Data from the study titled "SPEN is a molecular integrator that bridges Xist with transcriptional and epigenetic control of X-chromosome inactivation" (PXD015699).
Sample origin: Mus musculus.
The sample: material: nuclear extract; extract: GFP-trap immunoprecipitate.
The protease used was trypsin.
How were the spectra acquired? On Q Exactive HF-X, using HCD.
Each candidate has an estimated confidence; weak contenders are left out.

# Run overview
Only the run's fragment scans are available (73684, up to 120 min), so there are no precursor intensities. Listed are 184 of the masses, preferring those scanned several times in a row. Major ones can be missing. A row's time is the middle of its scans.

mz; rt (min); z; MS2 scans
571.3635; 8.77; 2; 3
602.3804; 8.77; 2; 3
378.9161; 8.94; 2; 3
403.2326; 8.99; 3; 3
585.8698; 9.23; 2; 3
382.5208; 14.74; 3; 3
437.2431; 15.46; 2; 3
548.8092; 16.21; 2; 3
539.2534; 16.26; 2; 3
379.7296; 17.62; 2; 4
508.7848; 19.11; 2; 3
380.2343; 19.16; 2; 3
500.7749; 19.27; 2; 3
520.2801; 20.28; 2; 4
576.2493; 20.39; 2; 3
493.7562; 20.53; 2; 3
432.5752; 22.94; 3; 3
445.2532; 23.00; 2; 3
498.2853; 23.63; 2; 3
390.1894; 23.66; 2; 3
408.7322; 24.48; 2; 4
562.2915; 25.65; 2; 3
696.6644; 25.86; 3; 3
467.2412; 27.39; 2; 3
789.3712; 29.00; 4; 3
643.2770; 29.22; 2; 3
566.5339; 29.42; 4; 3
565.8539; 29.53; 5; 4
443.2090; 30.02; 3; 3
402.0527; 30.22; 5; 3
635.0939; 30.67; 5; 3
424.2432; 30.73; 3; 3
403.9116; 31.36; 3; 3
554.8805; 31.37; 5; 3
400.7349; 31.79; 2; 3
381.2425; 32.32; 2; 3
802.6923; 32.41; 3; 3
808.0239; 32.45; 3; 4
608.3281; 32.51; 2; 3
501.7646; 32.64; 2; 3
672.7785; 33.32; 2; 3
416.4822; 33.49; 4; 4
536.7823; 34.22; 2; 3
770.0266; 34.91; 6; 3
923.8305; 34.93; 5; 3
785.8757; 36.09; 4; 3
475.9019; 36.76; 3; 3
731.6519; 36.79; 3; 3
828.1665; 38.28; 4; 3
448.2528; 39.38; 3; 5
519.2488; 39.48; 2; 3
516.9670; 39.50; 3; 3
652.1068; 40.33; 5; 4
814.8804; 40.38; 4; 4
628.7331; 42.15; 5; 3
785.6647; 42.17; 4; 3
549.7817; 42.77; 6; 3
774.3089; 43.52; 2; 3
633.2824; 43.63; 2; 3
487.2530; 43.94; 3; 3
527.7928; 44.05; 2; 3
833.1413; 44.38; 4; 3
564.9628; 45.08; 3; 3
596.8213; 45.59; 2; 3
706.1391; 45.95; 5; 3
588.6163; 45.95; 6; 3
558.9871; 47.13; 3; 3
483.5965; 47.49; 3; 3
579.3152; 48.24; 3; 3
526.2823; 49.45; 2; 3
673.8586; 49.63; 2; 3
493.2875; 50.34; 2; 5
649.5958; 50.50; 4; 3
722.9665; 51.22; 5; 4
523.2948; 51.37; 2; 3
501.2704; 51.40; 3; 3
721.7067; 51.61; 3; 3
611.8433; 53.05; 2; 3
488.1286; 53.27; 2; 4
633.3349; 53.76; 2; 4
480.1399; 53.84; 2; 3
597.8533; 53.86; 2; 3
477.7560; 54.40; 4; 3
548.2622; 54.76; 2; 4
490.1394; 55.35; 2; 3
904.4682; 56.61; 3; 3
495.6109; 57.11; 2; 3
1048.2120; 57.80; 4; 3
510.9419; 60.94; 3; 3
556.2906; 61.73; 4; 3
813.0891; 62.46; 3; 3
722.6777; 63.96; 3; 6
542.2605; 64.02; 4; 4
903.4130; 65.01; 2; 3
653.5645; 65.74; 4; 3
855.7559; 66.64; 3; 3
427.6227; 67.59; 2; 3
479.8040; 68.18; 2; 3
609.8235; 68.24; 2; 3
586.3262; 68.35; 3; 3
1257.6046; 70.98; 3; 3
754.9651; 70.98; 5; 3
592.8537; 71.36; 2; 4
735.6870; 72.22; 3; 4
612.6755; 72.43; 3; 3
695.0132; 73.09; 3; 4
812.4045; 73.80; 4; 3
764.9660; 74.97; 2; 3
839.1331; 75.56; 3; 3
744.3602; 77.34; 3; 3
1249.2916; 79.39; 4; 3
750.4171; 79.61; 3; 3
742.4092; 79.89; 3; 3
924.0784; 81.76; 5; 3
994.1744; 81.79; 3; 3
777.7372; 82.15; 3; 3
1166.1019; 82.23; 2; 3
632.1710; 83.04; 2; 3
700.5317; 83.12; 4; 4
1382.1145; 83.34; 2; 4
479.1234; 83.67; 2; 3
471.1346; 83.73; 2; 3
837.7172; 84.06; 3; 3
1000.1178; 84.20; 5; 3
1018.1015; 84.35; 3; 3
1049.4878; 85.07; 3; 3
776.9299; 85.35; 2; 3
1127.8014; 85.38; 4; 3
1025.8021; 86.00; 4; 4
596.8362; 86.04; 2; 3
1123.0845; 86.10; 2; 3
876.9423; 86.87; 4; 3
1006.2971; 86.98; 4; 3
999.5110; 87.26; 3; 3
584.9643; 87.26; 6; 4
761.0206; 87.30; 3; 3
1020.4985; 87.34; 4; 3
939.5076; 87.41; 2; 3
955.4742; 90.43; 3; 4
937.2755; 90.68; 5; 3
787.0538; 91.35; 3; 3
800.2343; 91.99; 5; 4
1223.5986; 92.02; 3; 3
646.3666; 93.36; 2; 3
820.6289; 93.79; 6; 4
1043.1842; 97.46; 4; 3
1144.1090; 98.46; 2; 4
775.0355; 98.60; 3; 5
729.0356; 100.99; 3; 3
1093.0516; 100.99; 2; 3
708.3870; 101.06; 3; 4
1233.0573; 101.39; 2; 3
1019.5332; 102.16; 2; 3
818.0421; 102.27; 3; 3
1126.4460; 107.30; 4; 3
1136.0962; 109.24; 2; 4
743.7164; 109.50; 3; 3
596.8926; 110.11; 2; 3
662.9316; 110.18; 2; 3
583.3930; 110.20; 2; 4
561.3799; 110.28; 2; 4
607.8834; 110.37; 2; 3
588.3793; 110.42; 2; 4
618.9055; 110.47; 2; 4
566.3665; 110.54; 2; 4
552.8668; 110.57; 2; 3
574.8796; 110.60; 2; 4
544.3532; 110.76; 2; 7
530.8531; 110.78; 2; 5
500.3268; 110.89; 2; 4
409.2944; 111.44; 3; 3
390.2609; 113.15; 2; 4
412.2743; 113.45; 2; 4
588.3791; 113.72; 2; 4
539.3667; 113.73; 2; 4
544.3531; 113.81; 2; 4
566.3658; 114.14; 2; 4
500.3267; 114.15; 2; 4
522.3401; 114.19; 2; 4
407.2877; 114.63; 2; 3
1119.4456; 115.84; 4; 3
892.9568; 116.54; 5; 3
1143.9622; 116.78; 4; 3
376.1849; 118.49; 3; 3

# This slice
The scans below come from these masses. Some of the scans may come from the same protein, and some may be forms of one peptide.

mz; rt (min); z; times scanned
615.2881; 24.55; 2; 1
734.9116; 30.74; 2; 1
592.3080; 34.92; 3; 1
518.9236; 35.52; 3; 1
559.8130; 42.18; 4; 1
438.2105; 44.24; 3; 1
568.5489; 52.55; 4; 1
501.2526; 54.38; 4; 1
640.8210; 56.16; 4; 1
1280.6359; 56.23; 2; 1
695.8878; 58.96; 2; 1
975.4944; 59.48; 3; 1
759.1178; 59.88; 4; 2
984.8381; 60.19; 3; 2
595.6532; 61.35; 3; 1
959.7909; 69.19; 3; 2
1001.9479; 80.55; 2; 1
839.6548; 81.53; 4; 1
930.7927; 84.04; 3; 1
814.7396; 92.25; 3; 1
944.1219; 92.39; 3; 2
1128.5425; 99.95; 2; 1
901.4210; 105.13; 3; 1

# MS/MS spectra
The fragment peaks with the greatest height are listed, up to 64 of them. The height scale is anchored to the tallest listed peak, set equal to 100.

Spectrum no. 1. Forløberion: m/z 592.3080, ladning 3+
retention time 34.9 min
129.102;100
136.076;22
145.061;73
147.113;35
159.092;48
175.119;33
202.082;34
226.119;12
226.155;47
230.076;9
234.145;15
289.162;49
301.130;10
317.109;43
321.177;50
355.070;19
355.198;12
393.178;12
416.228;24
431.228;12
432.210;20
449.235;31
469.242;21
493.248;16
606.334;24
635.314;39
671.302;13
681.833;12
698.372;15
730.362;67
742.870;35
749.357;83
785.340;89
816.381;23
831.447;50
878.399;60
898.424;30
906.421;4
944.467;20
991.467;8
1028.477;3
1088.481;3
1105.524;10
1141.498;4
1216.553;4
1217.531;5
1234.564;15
Assigned peaks:
m/z 175.119: y1
m/z 289.162: y2
m/z 493.248: y4
m/z 606.334: y5
m/z 831.447: y7
m/z 416.228: y7^2+
m/z 816.381: b7
m/z 944.467: b8
m/z 159.092: immonium W
Peptide: SSNGRQWKPQLGFNR 0.90
Protein: 5'-3' exoribonuclease 2 (Xrn2, Q9DBR1)
Likely also present: SGGDPKENIENWQSSK (3+), giving b2 145.061, y1 147.113, b3 202.082, y2 234.145, b4 317.109, y3 321.177, y4 449.235, y5 635.314, b7 671.302, y6 749.357, b8 785.340, y7 878.399, b9 898.424, y9 1105.524, y10 1234.564

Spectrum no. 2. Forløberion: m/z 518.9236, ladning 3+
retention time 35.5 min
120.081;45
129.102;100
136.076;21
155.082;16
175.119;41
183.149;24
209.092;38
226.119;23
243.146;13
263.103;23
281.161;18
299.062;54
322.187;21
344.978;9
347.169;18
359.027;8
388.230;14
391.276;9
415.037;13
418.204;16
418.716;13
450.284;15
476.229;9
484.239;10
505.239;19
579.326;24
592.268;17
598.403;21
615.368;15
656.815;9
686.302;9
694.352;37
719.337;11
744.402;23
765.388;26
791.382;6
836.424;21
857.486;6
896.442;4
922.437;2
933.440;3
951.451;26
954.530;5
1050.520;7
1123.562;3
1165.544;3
Assigned peaks:
m/z 175.119: y1
m/z 322.187: y2
m/z 450.284: y3
m/z 579.326: y4
m/z 694.352: y5
m/z 765.388: y6
m/z 836.424: y7
m/z 418.716: y7^2+
m/z 951.451: y8
m/z 476.229: y8^2+
m/z 1050.520: y9
m/z 1165.544: y10
m/z 656.815: y11^2+
m/z 243.146: b2
m/z 505.239: b4
m/z 719.337: b6
m/z 281.161: y4-18^2+
m/z 933.440: y8-18
m/z 226.119: b2-17
m/z 263.103: int. FD
m/z 120.081: immonium F
Peptide: NKFDVDAADEKFR 0.99
Protein: 5'-3' exoribonuclease 2 (Xrn2, Q9DBR1)

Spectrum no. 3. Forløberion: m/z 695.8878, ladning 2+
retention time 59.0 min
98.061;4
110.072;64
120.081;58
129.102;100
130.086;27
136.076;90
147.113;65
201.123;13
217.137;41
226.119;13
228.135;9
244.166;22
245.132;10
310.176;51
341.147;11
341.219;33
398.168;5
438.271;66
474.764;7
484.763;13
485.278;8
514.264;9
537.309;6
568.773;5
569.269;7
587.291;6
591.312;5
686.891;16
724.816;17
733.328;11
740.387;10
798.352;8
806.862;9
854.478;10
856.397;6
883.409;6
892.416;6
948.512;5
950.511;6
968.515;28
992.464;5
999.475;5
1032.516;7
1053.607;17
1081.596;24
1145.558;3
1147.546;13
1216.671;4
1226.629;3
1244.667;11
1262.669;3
Assigned peaks:
m/z 147.113: y1
m/z 310.176: y2
m/z 537.309: y4
m/z 854.478: b8
m/z 968.515: b9
m/z 484.763: b9^2+
m/z 1081.596: b10
m/z 1244.667: b11
m/z 129.102: y1-18
m/z 130.086: y1-17
m/z 950.511: b9-18
m/z 1053.607: a10
m/z 1216.671: a11
m/z 686.891: p-18^2+
m/z 136.076: immonium Y
Peptide: EGAIDRLVNIYK 0.90
Protein: 5'-3' exoribonuclease 2 (Xrn2, Q9DBR1)

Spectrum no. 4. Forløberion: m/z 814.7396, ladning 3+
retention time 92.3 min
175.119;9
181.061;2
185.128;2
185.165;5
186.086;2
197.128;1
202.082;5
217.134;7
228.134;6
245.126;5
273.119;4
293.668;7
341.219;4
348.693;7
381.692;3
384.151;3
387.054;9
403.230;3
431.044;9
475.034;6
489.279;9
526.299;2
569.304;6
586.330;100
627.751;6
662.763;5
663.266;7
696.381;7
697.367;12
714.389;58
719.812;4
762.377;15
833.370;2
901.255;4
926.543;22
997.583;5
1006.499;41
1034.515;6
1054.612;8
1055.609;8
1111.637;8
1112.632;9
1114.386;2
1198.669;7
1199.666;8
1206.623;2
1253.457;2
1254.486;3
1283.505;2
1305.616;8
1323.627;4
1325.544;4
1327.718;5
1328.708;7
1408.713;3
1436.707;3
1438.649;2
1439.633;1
Assigned peaks:
m/z 175.119: y1
m/z 403.230: y3
m/z 762.377: y6
m/z 381.692: y6^2+
m/z 1006.499: y8
m/z 1206.623: y10
m/z 1034.515: b8
m/z 1323.627: b11
m/z 1436.707: b12
m/z 1305.616: b11-18
m/z 1408.713: a12
Peptide: EYLERELTMASLPFPFDVER 0.90
Protein: 5'-3' exoribonuclease 2 (Xrn2, Q9DBR1)

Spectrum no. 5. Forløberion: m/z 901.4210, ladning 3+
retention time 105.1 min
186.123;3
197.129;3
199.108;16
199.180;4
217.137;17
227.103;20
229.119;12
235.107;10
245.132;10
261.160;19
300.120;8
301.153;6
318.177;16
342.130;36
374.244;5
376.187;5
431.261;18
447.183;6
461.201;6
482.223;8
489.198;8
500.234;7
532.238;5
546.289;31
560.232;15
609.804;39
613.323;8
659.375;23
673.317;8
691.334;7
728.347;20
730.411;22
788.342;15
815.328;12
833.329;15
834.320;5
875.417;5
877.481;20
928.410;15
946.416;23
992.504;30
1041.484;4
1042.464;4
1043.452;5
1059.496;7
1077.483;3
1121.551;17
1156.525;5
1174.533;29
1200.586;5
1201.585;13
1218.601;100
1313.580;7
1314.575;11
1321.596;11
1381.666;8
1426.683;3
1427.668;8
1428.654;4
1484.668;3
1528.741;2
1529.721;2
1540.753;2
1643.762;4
Assigned peaks:
m/z 318.177: y3
m/z 431.261: y4
m/z 546.289: y5
m/z 659.375: y6
m/z 730.411: y7
m/z 877.481: y8
m/z 992.504: y9
m/z 1121.551: y10
m/z 1218.601: y11
m/z 609.804: y11^2+
m/z 1381.666: y12
m/z 691.334: y12^2+
m/z 1528.741: y13
m/z 1643.762: y14
m/z 245.132: b2
m/z 833.329: b8
m/z 946.416: b9
m/z 1059.496: b10
m/z 1174.533: b11
m/z 1321.596: b12
m/z 1484.668: b13
m/z 186.123: y2-18
m/z 301.153: y3-17
m/z 1200.586: y11-18
m/z 1201.585: y11-17
m/z 815.328: b8-18
m/z 928.410: b9-18
m/z 1041.484: b10-18
m/z 1156.525: b11-18
m/z 217.137: a2
m/z 199.108: int. PE-28
m/z 227.103: int. PE
m/z 229.119: int. ID
m/z 300.120: int. SDP
m/z 342.130: int. PED
m/z 376.187: int. IDF
m/z 489.198: int. PEDF
m/z 500.234: int. PDSSI
m/z 560.232: int. PEDFA
m/z 613.323: int. PDSSII
m/z 673.317: int. PEDFAI
Peptide: LMSDPDSSIIDFYPEDFAIDLNGK 0.99
Protein: 5'-3' exoribonuclease 2 (Xrn2, Q9DBR1)

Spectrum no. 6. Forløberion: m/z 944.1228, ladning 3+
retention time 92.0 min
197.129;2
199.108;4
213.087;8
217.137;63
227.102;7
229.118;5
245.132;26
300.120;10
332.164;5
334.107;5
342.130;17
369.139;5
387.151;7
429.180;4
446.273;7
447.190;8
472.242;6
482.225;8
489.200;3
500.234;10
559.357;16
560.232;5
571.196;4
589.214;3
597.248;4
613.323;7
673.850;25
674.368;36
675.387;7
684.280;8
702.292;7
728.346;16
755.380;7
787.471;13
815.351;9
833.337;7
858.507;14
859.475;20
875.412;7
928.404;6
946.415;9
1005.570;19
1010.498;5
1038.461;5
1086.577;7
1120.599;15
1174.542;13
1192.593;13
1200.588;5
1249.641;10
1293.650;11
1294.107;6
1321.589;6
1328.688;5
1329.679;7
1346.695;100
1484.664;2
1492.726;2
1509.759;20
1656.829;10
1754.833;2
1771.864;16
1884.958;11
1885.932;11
Relative to scan 5, this peptide measures about 128.11 Da heavier. The peaks in common include that scan's b2, b8, b9, b11, b12 and b13. Shifted by that mass: that scan's y3 to 446.273 (y4 here), y4 to 559.357 (y5 here), y6 to 787.471 (y7 here), y7 to 858.507 (y8 here), y8 to 1005.570 (y9 here).
Assigned peaks:
m/z 446.273: y4
m/z 559.357: y5
m/z 787.471: y7
m/z 858.507: y8
m/z 1005.570: y9
m/z 1120.599: y10
m/z 1249.641: y11
m/z 1346.695: y12
m/z 673.850: y12^2+
m/z 1509.759: y13
m/z 755.380: y13^2+
m/z 1656.829: y14
m/z 1771.864: y15
m/z 1884.958: y16
m/z 1192.593: y21^2+
m/z 245.132: b2
m/z 332.164: b3
m/z 447.190: b4
m/z 833.337: b8
m/z 946.415: b9
m/z 1174.542: b11
m/z 1321.589: b12
m/z 1484.664: b13
m/z 1328.688: y12-18
m/z 1329.679: y12-17
m/z 1492.726: y13-17
m/z 1754.833: y15-17
m/z 429.180: b4-18
m/z 928.404: b9-18
m/z 217.137: a2
m/z 199.108: int. PE-28
m/z 213.087: int. DP
m/z 227.102: int. PE
m/z 229.118: int. ID
m/z 300.120: int. SDP
m/z 334.107: int. MSD
m/z 342.130: int. PED
m/z 387.151: int. PDSS
m/z 489.200: int. PEDF
m/z 500.234: int. PDSSI
m/z 560.232: int. PEDFA
m/z 613.323: int. PDSSII
Peptide: LMSDPDSSIIDFYPEDFAIDLNGKK 0.99
Protein: 5'-3' exoribonuclease 2 (Xrn2, Q9DBR1)

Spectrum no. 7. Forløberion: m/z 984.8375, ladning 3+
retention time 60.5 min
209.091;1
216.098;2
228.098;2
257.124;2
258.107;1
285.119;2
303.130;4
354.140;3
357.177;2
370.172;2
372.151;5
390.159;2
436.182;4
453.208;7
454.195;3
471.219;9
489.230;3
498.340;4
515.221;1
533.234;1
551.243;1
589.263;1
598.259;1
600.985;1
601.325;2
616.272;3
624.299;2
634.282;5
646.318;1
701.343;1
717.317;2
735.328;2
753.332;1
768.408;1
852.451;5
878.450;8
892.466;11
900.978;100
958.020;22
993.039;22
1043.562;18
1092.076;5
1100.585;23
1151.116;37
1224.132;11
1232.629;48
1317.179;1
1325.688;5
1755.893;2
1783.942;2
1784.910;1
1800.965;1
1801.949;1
Assigned peaks:
m/z 498.340: y4
m/z 768.408: y12^2+
m/z 852.451: y14^2+
m/z 900.978: y15^2+
m/z 993.039: y17^2+
m/z 1043.562: y18^2+
m/z 1100.585: y19^2+
m/z 1151.116: y20^2+
m/z 1232.629: y21^2+
m/z 1325.688: y23^2+
m/z 303.130: b4
m/z 390.159: b5
m/z 489.230: b6
m/z 892.466: y15-17^2+
m/z 1092.076: y19-17^2+
m/z 1224.132: y21-17^2+
m/z 1317.179: y23-17^2+
m/z 285.119: b4-18
m/z 372.151: b5-18
m/z 471.219: b6-18
m/z 634.282: b7-18
m/z 735.328: b8-18
m/z 216.098: int. TN
Peptide: GSGTSVYTNTALPPANYQGNNYR[+28.0313]PLLR 0.35
Protein: 5'-3' exoribonuclease 2 (Xrn2, Q9DBR1), if the peptide is right

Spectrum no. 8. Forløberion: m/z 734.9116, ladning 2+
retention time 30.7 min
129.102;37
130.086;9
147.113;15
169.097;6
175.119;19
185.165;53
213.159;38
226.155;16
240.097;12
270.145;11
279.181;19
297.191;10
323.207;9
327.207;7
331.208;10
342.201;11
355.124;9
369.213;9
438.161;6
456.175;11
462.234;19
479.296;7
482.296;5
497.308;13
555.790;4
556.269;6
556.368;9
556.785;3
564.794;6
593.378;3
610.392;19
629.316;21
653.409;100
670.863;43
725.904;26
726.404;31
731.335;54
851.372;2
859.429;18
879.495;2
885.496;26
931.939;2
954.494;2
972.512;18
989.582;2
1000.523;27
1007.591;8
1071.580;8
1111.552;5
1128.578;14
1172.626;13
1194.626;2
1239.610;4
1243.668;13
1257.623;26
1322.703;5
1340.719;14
Assigned peaks:
m/z 147.113: y1
m/z 462.234: y3
m/z 731.335: y6
m/z 859.429: y7
m/z 972.512: y8
m/z 1071.580: y9
m/z 1172.626: y10
m/z 1243.668: y11
m/z 1340.719: y12
m/z 670.863: y12^2+
m/z 226.155: b2
m/z 297.191: b3
m/z 497.308: b5
m/z 610.392: b6
m/z 1007.591: b10
m/z 1322.703: b12
m/z 129.102: y1-18
m/z 130.086: y1-17
m/z 954.494: y8-18
m/z 279.181: b3-18
m/z 479.296: b5-18
m/z 989.582: b10-18
m/z 725.904: p-18^2+
m/z 726.404: p-17^2+
m/z 169.097: int. PA
m/z 270.145: int. PAT
m/z 369.213: int. PATV
m/z 482.296: int. PATVL
Peptide: KPATVLKPGDWEK 0.99
Protein: 5'-3' exoribonuclease 2 (Xrn2, Q9DBR1)
Likely also present: IVEQDTMPPKGVR (2+), giving y1 175.119, b2 213.159, y3 331.208, b3 342.201, y6 653.409, y8 885.496, y9 1000.523, y10 1128.578, y11 1257.623

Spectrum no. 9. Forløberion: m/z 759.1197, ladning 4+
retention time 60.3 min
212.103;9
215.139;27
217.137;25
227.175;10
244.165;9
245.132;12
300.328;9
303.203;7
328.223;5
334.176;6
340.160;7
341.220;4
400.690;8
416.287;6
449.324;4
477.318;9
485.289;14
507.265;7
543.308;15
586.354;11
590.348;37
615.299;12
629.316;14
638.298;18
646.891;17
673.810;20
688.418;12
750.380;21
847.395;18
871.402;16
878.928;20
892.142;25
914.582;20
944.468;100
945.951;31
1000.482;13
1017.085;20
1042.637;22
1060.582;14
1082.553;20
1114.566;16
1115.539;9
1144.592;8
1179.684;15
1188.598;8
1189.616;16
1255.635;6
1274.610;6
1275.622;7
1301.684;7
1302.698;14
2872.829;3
Assigned peaks:
m/z 507.265: y10^2+
m/z 944.468: y17^2+
m/z 245.132: b2
m/z 615.299: b5
m/z 871.402: b8
m/z 1000.482: b9-18
m/z 217.137: a2
m/z 212.103: int. GGP
m/z 340.160: int. QPN
Peptide: MIQNQNAAFQPNQYQMLGGPGGYPPRR 0.60
Protein: 5'-3' exoribonuclease 2 (Xrn2, Q9DBR1), if the peptide is right

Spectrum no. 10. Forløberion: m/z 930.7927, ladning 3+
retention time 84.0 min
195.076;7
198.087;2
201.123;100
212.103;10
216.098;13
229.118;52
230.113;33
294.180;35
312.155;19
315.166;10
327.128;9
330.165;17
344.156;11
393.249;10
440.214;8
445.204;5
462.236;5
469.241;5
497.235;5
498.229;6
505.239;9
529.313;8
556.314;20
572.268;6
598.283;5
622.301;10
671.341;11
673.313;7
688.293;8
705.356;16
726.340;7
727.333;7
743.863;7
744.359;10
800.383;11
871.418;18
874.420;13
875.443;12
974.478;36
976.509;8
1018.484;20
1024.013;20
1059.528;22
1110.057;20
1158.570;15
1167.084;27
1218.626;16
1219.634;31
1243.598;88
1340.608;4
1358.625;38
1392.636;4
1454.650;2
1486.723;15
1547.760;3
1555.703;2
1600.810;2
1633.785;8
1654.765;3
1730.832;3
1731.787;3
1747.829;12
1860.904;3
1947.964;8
Assigned peaks:
m/z 294.180: y2
m/z 393.249: y3
m/z 556.314: y4
m/z 671.341: y5
m/z 800.383: y6
m/z 871.418: y7
m/z 1018.484: y8
m/z 1243.598: y10
m/z 622.301: y10^2+
m/z 1358.625: y11
m/z 1486.723: y12
m/z 743.863: y12^2+
m/z 1633.785: y13
m/z 1747.829: y14
m/z 874.420: y14^2+
m/z 1860.904: y15
m/z 1947.964: y16
m/z 974.478: y16^2+
m/z 1024.013: y17^2+
m/z 1059.528: y18^2+
m/z 1110.057: y19^2+
m/z 1167.084: y20^2+
m/z 229.118: b2
m/z 330.165: b3
m/z 572.268: b5
m/z 673.313: b6
m/z 744.359: b7
m/z 1547.760: b14
m/z 1340.608: y11-18
m/z 1158.570: y20-17^2+
m/z 312.155: b3-18
m/z 440.214: b4-18
m/z 726.340: b7-18
m/z 727.333: b7-17
m/z 201.123: a2
m/z 198.087: int. NT-18
m/z 212.103: int. TQ-18
m/z 216.098: int. NT
m/z 230.113: int. TQ
m/z 315.166: int. SIN
m/z 344.156: int. TQN
m/z 445.204: int. TQNT
m/z 462.236: int. SINF
m/z 469.241: int. KDPQ
m/z 505.239: int. NFKD
m/z 688.293: int. PQFAED
Peptide: DLTQNTAVSINFKDPQFAEDYVFK 0.99
Protein: 5'-3' exoribonuclease 2 (Xrn2, Q9DBR1)

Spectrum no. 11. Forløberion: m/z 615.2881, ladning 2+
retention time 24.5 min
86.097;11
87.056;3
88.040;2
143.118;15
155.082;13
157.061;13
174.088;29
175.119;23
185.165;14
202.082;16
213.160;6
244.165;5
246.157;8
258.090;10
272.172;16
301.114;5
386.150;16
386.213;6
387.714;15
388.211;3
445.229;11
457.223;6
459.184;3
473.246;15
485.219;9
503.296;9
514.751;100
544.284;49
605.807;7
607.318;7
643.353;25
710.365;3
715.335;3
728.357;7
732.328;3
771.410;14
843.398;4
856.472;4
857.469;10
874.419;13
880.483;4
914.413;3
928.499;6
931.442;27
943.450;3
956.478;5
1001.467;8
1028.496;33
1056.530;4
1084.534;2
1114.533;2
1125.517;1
Assigned peaks:
m/z 175.119: y1
m/z 272.172: y2
m/z 386.213: y3
m/z 473.246: y4
m/z 544.284: y5
m/z 643.353: y6
m/z 771.410: y7
m/z 874.419: y8
m/z 931.442: y9
m/z 1028.496: y10
m/z 514.751: y10^2+
m/z 202.082: b2
m/z 914.413: y9-17
m/z 457.223: y9-18^2+
m/z 87.056: a1
m/z 174.088: a2
m/z 155.082: int. PG
m/z 258.090: int. PGC
m/z 386.150: int. PGCQ
m/z 485.219: int. PGCQV
Peptide: NSPGCQVASNPR 0.99
Protein: 5'-3' exoribonuclease 2 (Xrn2, Q9DBR1)

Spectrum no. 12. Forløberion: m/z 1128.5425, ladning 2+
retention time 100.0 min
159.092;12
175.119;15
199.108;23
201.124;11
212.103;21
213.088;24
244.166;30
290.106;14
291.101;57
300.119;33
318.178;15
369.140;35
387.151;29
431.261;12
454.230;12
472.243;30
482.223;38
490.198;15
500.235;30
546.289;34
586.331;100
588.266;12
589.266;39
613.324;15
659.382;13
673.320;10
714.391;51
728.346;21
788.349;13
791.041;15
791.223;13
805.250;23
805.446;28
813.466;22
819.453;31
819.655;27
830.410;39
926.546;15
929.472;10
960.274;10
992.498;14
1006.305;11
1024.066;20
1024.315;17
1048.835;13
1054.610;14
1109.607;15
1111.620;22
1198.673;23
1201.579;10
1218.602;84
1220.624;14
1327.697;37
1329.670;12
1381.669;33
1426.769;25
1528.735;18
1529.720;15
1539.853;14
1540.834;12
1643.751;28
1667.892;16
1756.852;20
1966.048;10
Against scan 5, the neutral mass is about 446.17 Da lighter. Recurring here: that scan's y3, y4, y5, y9, y11, y12, y13 and y14. Moved by the same mass: scan 5's b8 to 387.151 (b4 here), b9 to 500.235 (b5 here), b10 to 613.324 (b6 here), b11 to 728.346 (b7 here).
Assigned peaks:
m/z 318.178: y3
m/z 431.261: y4
m/z 546.289: y5
m/z 992.498: y9
m/z 1218.602: y11
m/z 1381.669: y12
m/z 1528.735: y13
m/z 1643.751: y14
m/z 1756.852: y15
m/z 213.088: b2
m/z 300.119: b3
m/z 387.151: b4
m/z 500.235: b5
m/z 613.324: b6
m/z 728.346: b7
m/z 1201.579: y11-17
m/z 369.140: b4-18
m/z 482.223: b5-18
m/z 472.243: a5
m/z 673.320: int. PEDFAI
Peptide: PDSSIIDFYPEDFAIDLNGK 0.99
Protein: 5'-3' exoribonuclease 2 (Xrn2, Q9DBR1)

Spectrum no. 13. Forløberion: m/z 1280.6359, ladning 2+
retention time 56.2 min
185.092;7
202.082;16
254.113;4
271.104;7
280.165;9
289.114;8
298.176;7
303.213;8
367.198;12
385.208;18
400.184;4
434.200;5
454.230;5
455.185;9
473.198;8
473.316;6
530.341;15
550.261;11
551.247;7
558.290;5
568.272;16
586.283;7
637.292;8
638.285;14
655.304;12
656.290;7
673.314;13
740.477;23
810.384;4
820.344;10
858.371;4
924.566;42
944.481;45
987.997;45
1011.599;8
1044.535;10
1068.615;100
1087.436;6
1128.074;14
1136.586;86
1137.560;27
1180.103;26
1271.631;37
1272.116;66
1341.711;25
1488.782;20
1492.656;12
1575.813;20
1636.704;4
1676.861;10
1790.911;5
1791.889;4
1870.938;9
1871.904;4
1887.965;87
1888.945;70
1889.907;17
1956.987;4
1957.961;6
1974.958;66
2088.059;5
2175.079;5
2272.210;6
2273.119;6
Assigned peaks:
m/z 303.213: y2
m/z 473.316: y4
m/z 530.341: y5
m/z 740.477: y7
m/z 924.566: y9
m/z 1011.599: y10
m/z 1068.615: y11
m/z 1341.711: y14
m/z 1488.782: y15
m/z 1575.813: y16
m/z 1676.861: y17
m/z 1790.911: y18
m/z 1887.965: y19
m/z 944.481: y19^2+
m/z 987.997: y20^2+
m/z 2088.059: y21
m/z 1044.535: y21^2+
m/z 1136.586: y23^2+
m/z 1180.103: y24^2+
m/z 202.082: b2
m/z 289.114: b3
m/z 473.198: b5
m/z 586.283: b6
m/z 673.314: b7
m/z 1492.656: b15
m/z 1636.704: b17
m/z 1870.938: y19-17
m/z 1956.987: y20-18
m/z 1957.961: y20-17
m/z 1128.074: y23-17^2+
m/z 271.104: b3-18
m/z 455.185: b5-18
m/z 568.272: b6-18
m/z 655.304: b7-18
m/z 656.290: b7-17
m/z 558.290: a6
m/z 1271.631: p-18^2+
m/z 1272.116: p-17^2+
m/z 185.092: int. SP
m/z 280.165: int. PSI-18
m/z 298.176: int. PSI
m/z 385.208: int. SPSI
m/z 400.184: int. SPNT
Peptide: NSSPSISPNTSFASDGSPSPLGGIKR 0.99
Protein: 5'-3' exoribonuclease 2 (Xrn2, Q9DBR1)

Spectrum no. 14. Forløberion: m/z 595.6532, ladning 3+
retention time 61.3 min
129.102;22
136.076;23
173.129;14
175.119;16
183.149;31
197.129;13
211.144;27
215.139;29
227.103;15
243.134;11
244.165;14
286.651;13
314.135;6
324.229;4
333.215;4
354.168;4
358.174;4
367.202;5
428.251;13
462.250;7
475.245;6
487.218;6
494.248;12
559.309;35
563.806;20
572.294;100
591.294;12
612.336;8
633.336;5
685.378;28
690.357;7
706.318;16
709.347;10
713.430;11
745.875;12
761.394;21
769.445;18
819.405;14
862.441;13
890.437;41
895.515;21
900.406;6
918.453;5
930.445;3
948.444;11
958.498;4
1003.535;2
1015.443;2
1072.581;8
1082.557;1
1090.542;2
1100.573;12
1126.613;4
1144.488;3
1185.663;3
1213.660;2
Assigned peaks:
m/z 175.119: y1
m/z 475.245: y3
m/z 572.294: y4
m/z 286.651: y4^2+
m/z 685.378: y5
m/z 895.515: y7
m/z 633.336: b5
m/z 690.357: b6
m/z 761.394: b7
m/z 890.437: b8
m/z 494.248: b9^2+
m/z 1100.573: b10
m/z 1213.660: b11
m/z 1082.557: b10-18
m/z 862.441: a8
m/z 1072.581: a10
m/z 1185.663: a11
m/z 324.229: int. PLL
Peptide: FER[+14.0157]SVGAEPLLPWNR 0.75; else FE[+14.0157]RSVGAEPLLPWNR 0.15
Protein: 5'-3' exoribonuclease 2 (Xrn2, Q9DBR1)

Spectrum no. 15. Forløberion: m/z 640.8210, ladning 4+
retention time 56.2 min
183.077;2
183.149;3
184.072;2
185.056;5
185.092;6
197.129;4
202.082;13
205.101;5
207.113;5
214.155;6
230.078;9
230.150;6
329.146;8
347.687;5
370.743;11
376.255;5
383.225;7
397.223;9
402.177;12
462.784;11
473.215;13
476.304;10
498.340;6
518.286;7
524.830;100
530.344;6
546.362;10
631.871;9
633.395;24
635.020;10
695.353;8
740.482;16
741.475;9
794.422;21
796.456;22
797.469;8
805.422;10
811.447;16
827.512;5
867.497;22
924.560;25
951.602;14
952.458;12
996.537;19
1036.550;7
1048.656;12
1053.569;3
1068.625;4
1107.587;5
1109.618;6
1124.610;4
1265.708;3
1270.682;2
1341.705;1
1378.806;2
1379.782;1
The same neutral mass as scan 13, in a different charge state and at about the same time. The peaks in common include scan 13's b2, y5, y7, y9, y11 and y14.
Assigned peaks:
m/z 530.344: y5
m/z 740.482: y7
m/z 370.743: y7^2+
m/z 827.512: y8
m/z 924.560: y9
m/z 462.784: y9^2+
m/z 1068.625: y11
m/z 1270.682: y13
m/z 1341.705: y14
m/z 202.082: b2
m/z 184.072: b2-18
m/z 185.056: b2-17
Peptide: NSSPSISPNTSFASDGSPSPLGGIKR 0.90
Protein: 5'-3' exoribonuclease 2 (Xrn2, Q9DBR1)
Likely also present: QLYHLGVIEAYSGLTKK (3+), giving y3 376.255, y5 546.362, y6 633.395, y7 796.456, b7 811.447, y8 867.497, y9 996.537, b9 1053.569, y10 1109.618, b10 1124.610, y12 1265.708, y13 1378.806

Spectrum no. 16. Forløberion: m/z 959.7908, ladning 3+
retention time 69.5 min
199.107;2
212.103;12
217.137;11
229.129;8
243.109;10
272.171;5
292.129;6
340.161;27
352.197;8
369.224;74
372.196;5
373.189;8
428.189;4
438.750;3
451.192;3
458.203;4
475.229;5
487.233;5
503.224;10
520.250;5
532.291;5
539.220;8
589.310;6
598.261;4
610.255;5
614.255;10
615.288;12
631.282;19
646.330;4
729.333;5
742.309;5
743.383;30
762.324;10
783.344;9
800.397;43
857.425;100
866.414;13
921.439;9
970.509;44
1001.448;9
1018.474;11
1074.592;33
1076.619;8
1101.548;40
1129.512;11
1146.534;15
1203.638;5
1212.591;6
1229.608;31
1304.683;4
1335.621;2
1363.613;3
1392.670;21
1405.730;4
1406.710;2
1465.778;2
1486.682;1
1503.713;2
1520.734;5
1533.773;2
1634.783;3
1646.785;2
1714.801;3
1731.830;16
Assigned peaks:
m/z 272.171: y2
m/z 369.224: y3
m/z 532.291: y4
m/z 589.310: y5
m/z 646.330: y6
m/z 743.383: y7
m/z 372.196: y7^2+
m/z 800.397: y8
m/z 857.425: y9
m/z 970.509: y10
m/z 1101.548: y11
m/z 1229.608: y12
m/z 1392.670: y13
m/z 1520.734: y14
m/z 1634.783: y15
m/z 1731.830: y16
m/z 866.414: y16^2+
m/z 373.189: b3
m/z 487.233: b4
m/z 615.288: b5
m/z 729.333: b6
m/z 1018.474: b9
m/z 1146.534: b10
m/z 352.197: y3-17
m/z 1212.591: y12-17
m/z 1503.713: y14-17
m/z 1714.801: y16-17
m/z 598.261: b5-17
m/z 783.344: b7-17
m/z 1001.448: b9-17
m/z 1129.512: b10-17
m/z 217.137: a2
m/z 212.103: int. PN
m/z 243.109: int. QN
m/z 292.129: int. QY
m/z 340.161: int. QPN
m/z 428.189: int. NQNA
m/z 503.224: int. PNQY
m/z 631.282: int. PNQYQ
m/z 762.324: int. PNQYQM
Peptide: MIQNQNAAFQPNQYQMLGGPGGYPPR 0.99
Protein: 5'-3' exoribonuclease 2 (Xrn2, Q9DBR1)
Likely also present: VVQAASATLPTVPQKPSQNFQIQTTEPTPTQVYIR (4+), giving y9 1074.592, y10 1203.638, y11 1304.683, y12 1405.730

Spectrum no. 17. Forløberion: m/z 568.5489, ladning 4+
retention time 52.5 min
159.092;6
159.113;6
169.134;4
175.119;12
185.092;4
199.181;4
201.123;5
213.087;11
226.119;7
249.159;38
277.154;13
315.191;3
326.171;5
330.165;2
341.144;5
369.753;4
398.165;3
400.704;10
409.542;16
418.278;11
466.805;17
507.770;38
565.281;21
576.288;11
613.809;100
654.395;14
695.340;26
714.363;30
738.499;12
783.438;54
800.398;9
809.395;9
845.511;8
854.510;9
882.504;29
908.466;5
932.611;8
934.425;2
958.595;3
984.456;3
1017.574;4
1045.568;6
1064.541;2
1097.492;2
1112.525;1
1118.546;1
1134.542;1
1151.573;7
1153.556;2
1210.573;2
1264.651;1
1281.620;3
Assigned peaks:
m/z 175.119: y1
m/z 800.398: y6
m/z 400.704: y6^2+
m/z 507.770: y8^2+
m/z 565.281: y9^2+
m/z 613.809: y10^2+
m/z 409.542: y10^3+
m/z 695.340: y11^2+
m/z 809.395: y13^2+
m/z 654.395: b6
m/z 783.438: b7
m/z 882.504: b8
m/z 1045.568: b9
m/z 1112.525: y9-17
m/z 854.510: a8
m/z 1017.574: a9
m/z 185.092: int. PD-28
m/z 213.087: int. PD
m/z 326.171: int. PDL
m/z 330.165: int. DLT
Peptide: LRAALEEVYPDLTPEENRR 0.90
Protein: 5'-3' exoribonuclease 2 (Xrn2, Q9DBR1)

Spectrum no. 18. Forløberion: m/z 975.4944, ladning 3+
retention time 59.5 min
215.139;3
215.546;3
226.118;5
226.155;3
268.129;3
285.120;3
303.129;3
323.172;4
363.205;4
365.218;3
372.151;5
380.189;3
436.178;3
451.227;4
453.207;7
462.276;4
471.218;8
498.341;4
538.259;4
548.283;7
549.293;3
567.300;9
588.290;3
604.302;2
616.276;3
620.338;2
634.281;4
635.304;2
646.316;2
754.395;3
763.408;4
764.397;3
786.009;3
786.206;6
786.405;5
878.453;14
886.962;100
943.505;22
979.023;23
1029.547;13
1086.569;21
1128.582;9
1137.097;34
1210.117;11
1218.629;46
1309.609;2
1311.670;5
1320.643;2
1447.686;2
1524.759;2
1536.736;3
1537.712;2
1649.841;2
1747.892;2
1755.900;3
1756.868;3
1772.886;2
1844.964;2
Assigned peaks:
m/z 498.341: y4
m/z 754.395: y12^2+
m/z 1772.886: y15
m/z 886.962: y15^2+
m/z 943.505: y16^2+
m/z 979.023: y17^2+
m/z 1029.547: y18^2+
m/z 1086.569: y19^2+
m/z 1137.097: y20^2+
m/z 1218.629: y21^2+
m/z 1311.670: y23^2+
m/z 303.129: b4
m/z 1755.900: y15-17
m/z 878.453: y15-17^2+
m/z 1128.582: y20-17^2+
m/z 1210.117: y21-17^2+
m/z 285.120: b4-18
m/z 372.151: b5-18
m/z 471.218: b6-18
m/z 634.281: b7-18
Peptide: GSGTSVYTNTALPPANYQGNNYRPLLR 0.90
Protein: 5'-3' exoribonuclease 2 (Xrn2, Q9DBR1)

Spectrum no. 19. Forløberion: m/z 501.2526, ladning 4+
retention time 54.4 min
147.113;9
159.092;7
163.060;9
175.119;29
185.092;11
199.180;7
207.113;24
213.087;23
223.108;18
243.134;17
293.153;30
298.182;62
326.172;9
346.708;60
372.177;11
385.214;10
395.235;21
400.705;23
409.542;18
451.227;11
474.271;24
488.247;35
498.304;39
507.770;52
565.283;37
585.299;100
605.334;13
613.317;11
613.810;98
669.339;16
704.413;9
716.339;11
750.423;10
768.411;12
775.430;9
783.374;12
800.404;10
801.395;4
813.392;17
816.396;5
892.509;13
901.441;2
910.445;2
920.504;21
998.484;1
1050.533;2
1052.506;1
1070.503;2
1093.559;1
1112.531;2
Against scan 17, the neutral mass is about 269.19 Da lighter. Shared peaks include scan 17's y1, y6, y6^2+, y8^2+, y9^2+, y10^2+ and y10^3+. Moved by the same mass: scan 17's b8 to 613.317 (b6 here).
Assigned peaks:
m/z 175.119: y1
m/z 800.404: y6
m/z 400.705: y6^2+
m/z 901.441: y7
m/z 451.227: y7^2+
m/z 507.770: y8^2+
m/z 565.283: y9^2+
m/z 613.810: y10^2+
m/z 409.542: y10^3+
m/z 613.317: b6
m/z 783.374: y6-17
m/z 1112.531: y9-17
m/z 326.172: int. PDL
m/z 372.177: int. LEE
Peptide: AALEEVYPDLTPEENRR 0.99
Protein: 5'-3' exoribonuclease 2 (Xrn2, Q9DBR1)

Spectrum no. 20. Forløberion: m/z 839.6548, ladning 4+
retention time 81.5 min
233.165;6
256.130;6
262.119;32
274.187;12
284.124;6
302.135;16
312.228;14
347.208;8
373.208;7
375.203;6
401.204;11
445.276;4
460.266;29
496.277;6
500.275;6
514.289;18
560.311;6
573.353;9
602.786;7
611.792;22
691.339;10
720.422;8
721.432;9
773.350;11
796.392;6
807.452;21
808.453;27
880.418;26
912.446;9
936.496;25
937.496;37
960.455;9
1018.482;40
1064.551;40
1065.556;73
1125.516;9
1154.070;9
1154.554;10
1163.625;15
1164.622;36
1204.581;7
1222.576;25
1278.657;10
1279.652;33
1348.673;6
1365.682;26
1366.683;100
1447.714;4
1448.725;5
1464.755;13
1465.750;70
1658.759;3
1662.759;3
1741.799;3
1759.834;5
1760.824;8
Assigned peaks:
m/z 445.276: y4
m/z 560.311: y5
m/z 691.339: y6
m/z 1125.516: y10
m/z 1222.576: y11
m/z 611.792: y11^2+
m/z 262.119: b3
m/z 375.203: b4
m/z 960.455: b17^2+
m/z 1204.581: y11-18
m/z 602.786: y11-18^2+
m/z 347.208: a4
Peptide: GGFLPPEEIKERFDSNCITPGTEFMDNLAK 0.90
Protein: 5'-3' exoribonuclease 2 (Xrn2, Q9DBR1)
Likely also present: VIVSDVQESFIWVR (2+), giving y2 274.187, b3 312.228, y3 460.266, b5 514.289, y4 573.353, y5 720.422, y6 807.452, y7 936.496, y8 1064.551, y9 1163.625, y11 1365.682, y12 1464.755

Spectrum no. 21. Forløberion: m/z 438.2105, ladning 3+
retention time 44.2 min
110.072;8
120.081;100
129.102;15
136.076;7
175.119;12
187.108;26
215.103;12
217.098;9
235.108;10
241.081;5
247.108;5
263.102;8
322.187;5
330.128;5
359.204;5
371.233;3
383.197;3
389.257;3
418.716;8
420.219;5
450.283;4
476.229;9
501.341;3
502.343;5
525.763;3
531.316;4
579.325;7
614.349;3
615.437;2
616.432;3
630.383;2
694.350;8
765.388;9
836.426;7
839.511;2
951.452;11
Compared with scan 2, the neutral mass is about 242.14 Da lighter. The peaks in common include that scan's y3, y4, y5, y6, y7, y7^2+, y8 and y8^2+. Moved by the same mass: that scan's b4 to 263.102 (b2 here).
Assigned peaks:
m/z 175.119: y1
m/z 322.187: y2
m/z 450.283: y3
m/z 579.325: y4
m/z 694.350: y5
m/z 765.388: y6
m/z 383.197: y6^2+
m/z 836.426: y7
m/z 418.716: y7^2+
m/z 951.452: y8
m/z 476.229: y8^2+
m/z 525.763: y9^2+
m/z 263.102: b2
m/z 235.108: a2
m/z 187.108: int. DV-28
m/z 215.103: int. DV
m/z 330.128: int. DVD
m/z 120.081: immonium F
Peptide: FDVDAADEKFR 0.99
Protein: 5'-3' exoribonuclease 2 (Xrn2, Q9DBR1)

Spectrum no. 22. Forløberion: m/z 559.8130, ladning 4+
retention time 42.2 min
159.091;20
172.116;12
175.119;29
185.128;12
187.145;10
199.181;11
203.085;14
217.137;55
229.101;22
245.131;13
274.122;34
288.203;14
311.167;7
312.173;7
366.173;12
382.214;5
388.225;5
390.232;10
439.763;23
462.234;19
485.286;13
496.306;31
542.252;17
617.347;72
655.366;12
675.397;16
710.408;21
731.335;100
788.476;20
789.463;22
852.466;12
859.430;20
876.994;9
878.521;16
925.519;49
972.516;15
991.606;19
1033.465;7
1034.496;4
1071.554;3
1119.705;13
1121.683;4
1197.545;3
Against scan 8, the neutral mass is about 767.41 Da heavier. Recurring here: that scan's y3, y6, y7 and y8.
Assigned peaks:
m/z 462.234: y3
m/z 731.335: y6
m/z 366.173: y6^2+
m/z 859.430: y7
m/z 972.516: y8
m/z 876.994: y16^2+
m/z 925.519: y17^2+
m/z 617.347: y17^3+
m/z 274.122: b3
m/z 203.085: int. AM
m/z 217.137: int. ML-28
m/z 245.131: int. ML
m/z 159.091: immonium W
Peptide: AAMLPGARKPATVLKPGDWEK 0.90
Protein: 5'-3' exoribonuclease 2 (Xrn2, Q9DBR1)

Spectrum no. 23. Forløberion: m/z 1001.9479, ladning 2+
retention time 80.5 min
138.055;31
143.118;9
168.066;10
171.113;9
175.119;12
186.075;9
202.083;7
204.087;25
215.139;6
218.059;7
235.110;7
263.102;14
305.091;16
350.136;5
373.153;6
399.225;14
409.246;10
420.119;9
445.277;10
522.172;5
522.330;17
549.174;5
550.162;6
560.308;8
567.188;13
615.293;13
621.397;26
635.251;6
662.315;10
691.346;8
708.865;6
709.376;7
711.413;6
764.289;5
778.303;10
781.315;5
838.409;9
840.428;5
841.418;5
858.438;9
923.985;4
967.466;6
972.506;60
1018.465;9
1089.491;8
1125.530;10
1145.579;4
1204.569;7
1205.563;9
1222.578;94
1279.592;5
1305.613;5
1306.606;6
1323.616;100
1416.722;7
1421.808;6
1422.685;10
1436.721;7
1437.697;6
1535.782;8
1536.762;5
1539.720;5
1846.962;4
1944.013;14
Against scan 20, this peptide measures about 1352.71 Da lighter. Shared peaks include scan 20's y4, y5, y6, y10 and y11.
Assigned peaks:
m/z 445.277: y4
m/z 560.308: y5
m/z 691.346: y6
m/z 838.409: y7
m/z 967.466: y8
m/z 1125.530: y10
m/z 1222.578: y11
m/z 1323.616: y12
m/z 662.315: y12^2+
m/z 1436.721: y13
m/z 1539.720: y14
m/z 263.102: b2
m/z 350.136: b3
m/z 567.188: b5
m/z 781.315: b7
m/z 1204.569: y11-18
m/z 1205.563: y11-17
m/z 1305.613: y12-18
m/z 1306.606: y12-17
m/z 549.174: b5-18
m/z 550.162: b5-17
m/z 764.289: b7-17
m/z 235.110: a2
m/z 202.083: int. SN
m/z 215.139: int. IT
m/z 218.059: int. NC
m/z 305.091: int. SNC
m/z 420.119: int. DSNC
Peptide: FDSNCITPGTEFMDNLAK 0.99
Protein: 5'-3' exoribonuclease 2 (Xrn2, Q9DBR1)

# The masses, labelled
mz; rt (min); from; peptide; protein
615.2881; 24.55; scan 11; NSPGCQVASNPR; Xrn2
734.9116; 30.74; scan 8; KPATVLKPGDWEK; Xrn2
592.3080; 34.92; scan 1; SSNGRQWKPQLGFNR; Xrn2
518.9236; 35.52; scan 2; NKFDVDAADEKFR; Xrn2
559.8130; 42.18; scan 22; AAMLPGARKPATVLKPGDWEK; Xrn2
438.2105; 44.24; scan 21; FDVDAADEKFR; Xrn2
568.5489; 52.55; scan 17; LRAALEEVYPDLTPEENRR; Xrn2
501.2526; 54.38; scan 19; AALEEVYPDLTPEENRR; Xrn2
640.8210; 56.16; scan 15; NSSPSISPNTSFASDGSPSPLGGIKR; Xrn2
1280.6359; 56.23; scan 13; NSSPSISPNTSFASDGSPSPLGGIKR; Xrn2
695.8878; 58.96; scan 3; EGAIDRLVNIYK; Xrn2
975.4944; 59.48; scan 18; GSGTSVYTNTALPPANYQGNNYRPLLR; Xrn2
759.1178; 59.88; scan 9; MIQNQNAAFQPNQYQMLGGPGGYPPRR (uncertain); Xrn2, if the peptide is right
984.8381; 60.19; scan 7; GSGTSVYTNTALPPANYQGNNYR[+28.0313]PLLR (only a guess); Xrn2, if the peptide is right
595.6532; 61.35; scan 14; FER[+14.0157]SVGAEPLLPWNR (site uncertain); Xrn2
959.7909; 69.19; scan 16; MIQNQNAAFQPNQYQMLGGPGGYPPR; Xrn2
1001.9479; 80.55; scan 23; FDSNCITPGTEFMDNLAK; Xrn2
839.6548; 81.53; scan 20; GGFLPPEEIKERFDSNCITPGTEFMDNLAK; Xrn2
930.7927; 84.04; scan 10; DLTQNTAVSINFKDPQFAEDYVFK; Xrn2
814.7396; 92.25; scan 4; EYLERELTMASLPFPFDVER; Xrn2
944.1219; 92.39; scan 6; LMSDPDSSIIDFYPEDFAIDLNGKK; Xrn2
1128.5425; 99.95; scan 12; PDSSIIDFYPEDFAIDLNGK; Xrn2
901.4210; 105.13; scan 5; LMSDPDSSIIDFYPEDFAIDLNGK; Xrn2

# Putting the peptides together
- Scans 1, 2, 3, 4, 5, 6, 8, 10, 11, 12, 13, 14, 15, 16, 17, 18, 19, 20, 21, 22 and 23: 20 peptides of 5'-3' exoribonuclease 2 (Xrn2, Q9DBR1). These scans cover residues 143-172, 311-330, 357-368, 447-458, 469-494, 523-535, 617-641, 658-676, 744-803, 825-851 and 881-921 of its 951 residues. Scans 7 and 9 may belong here too.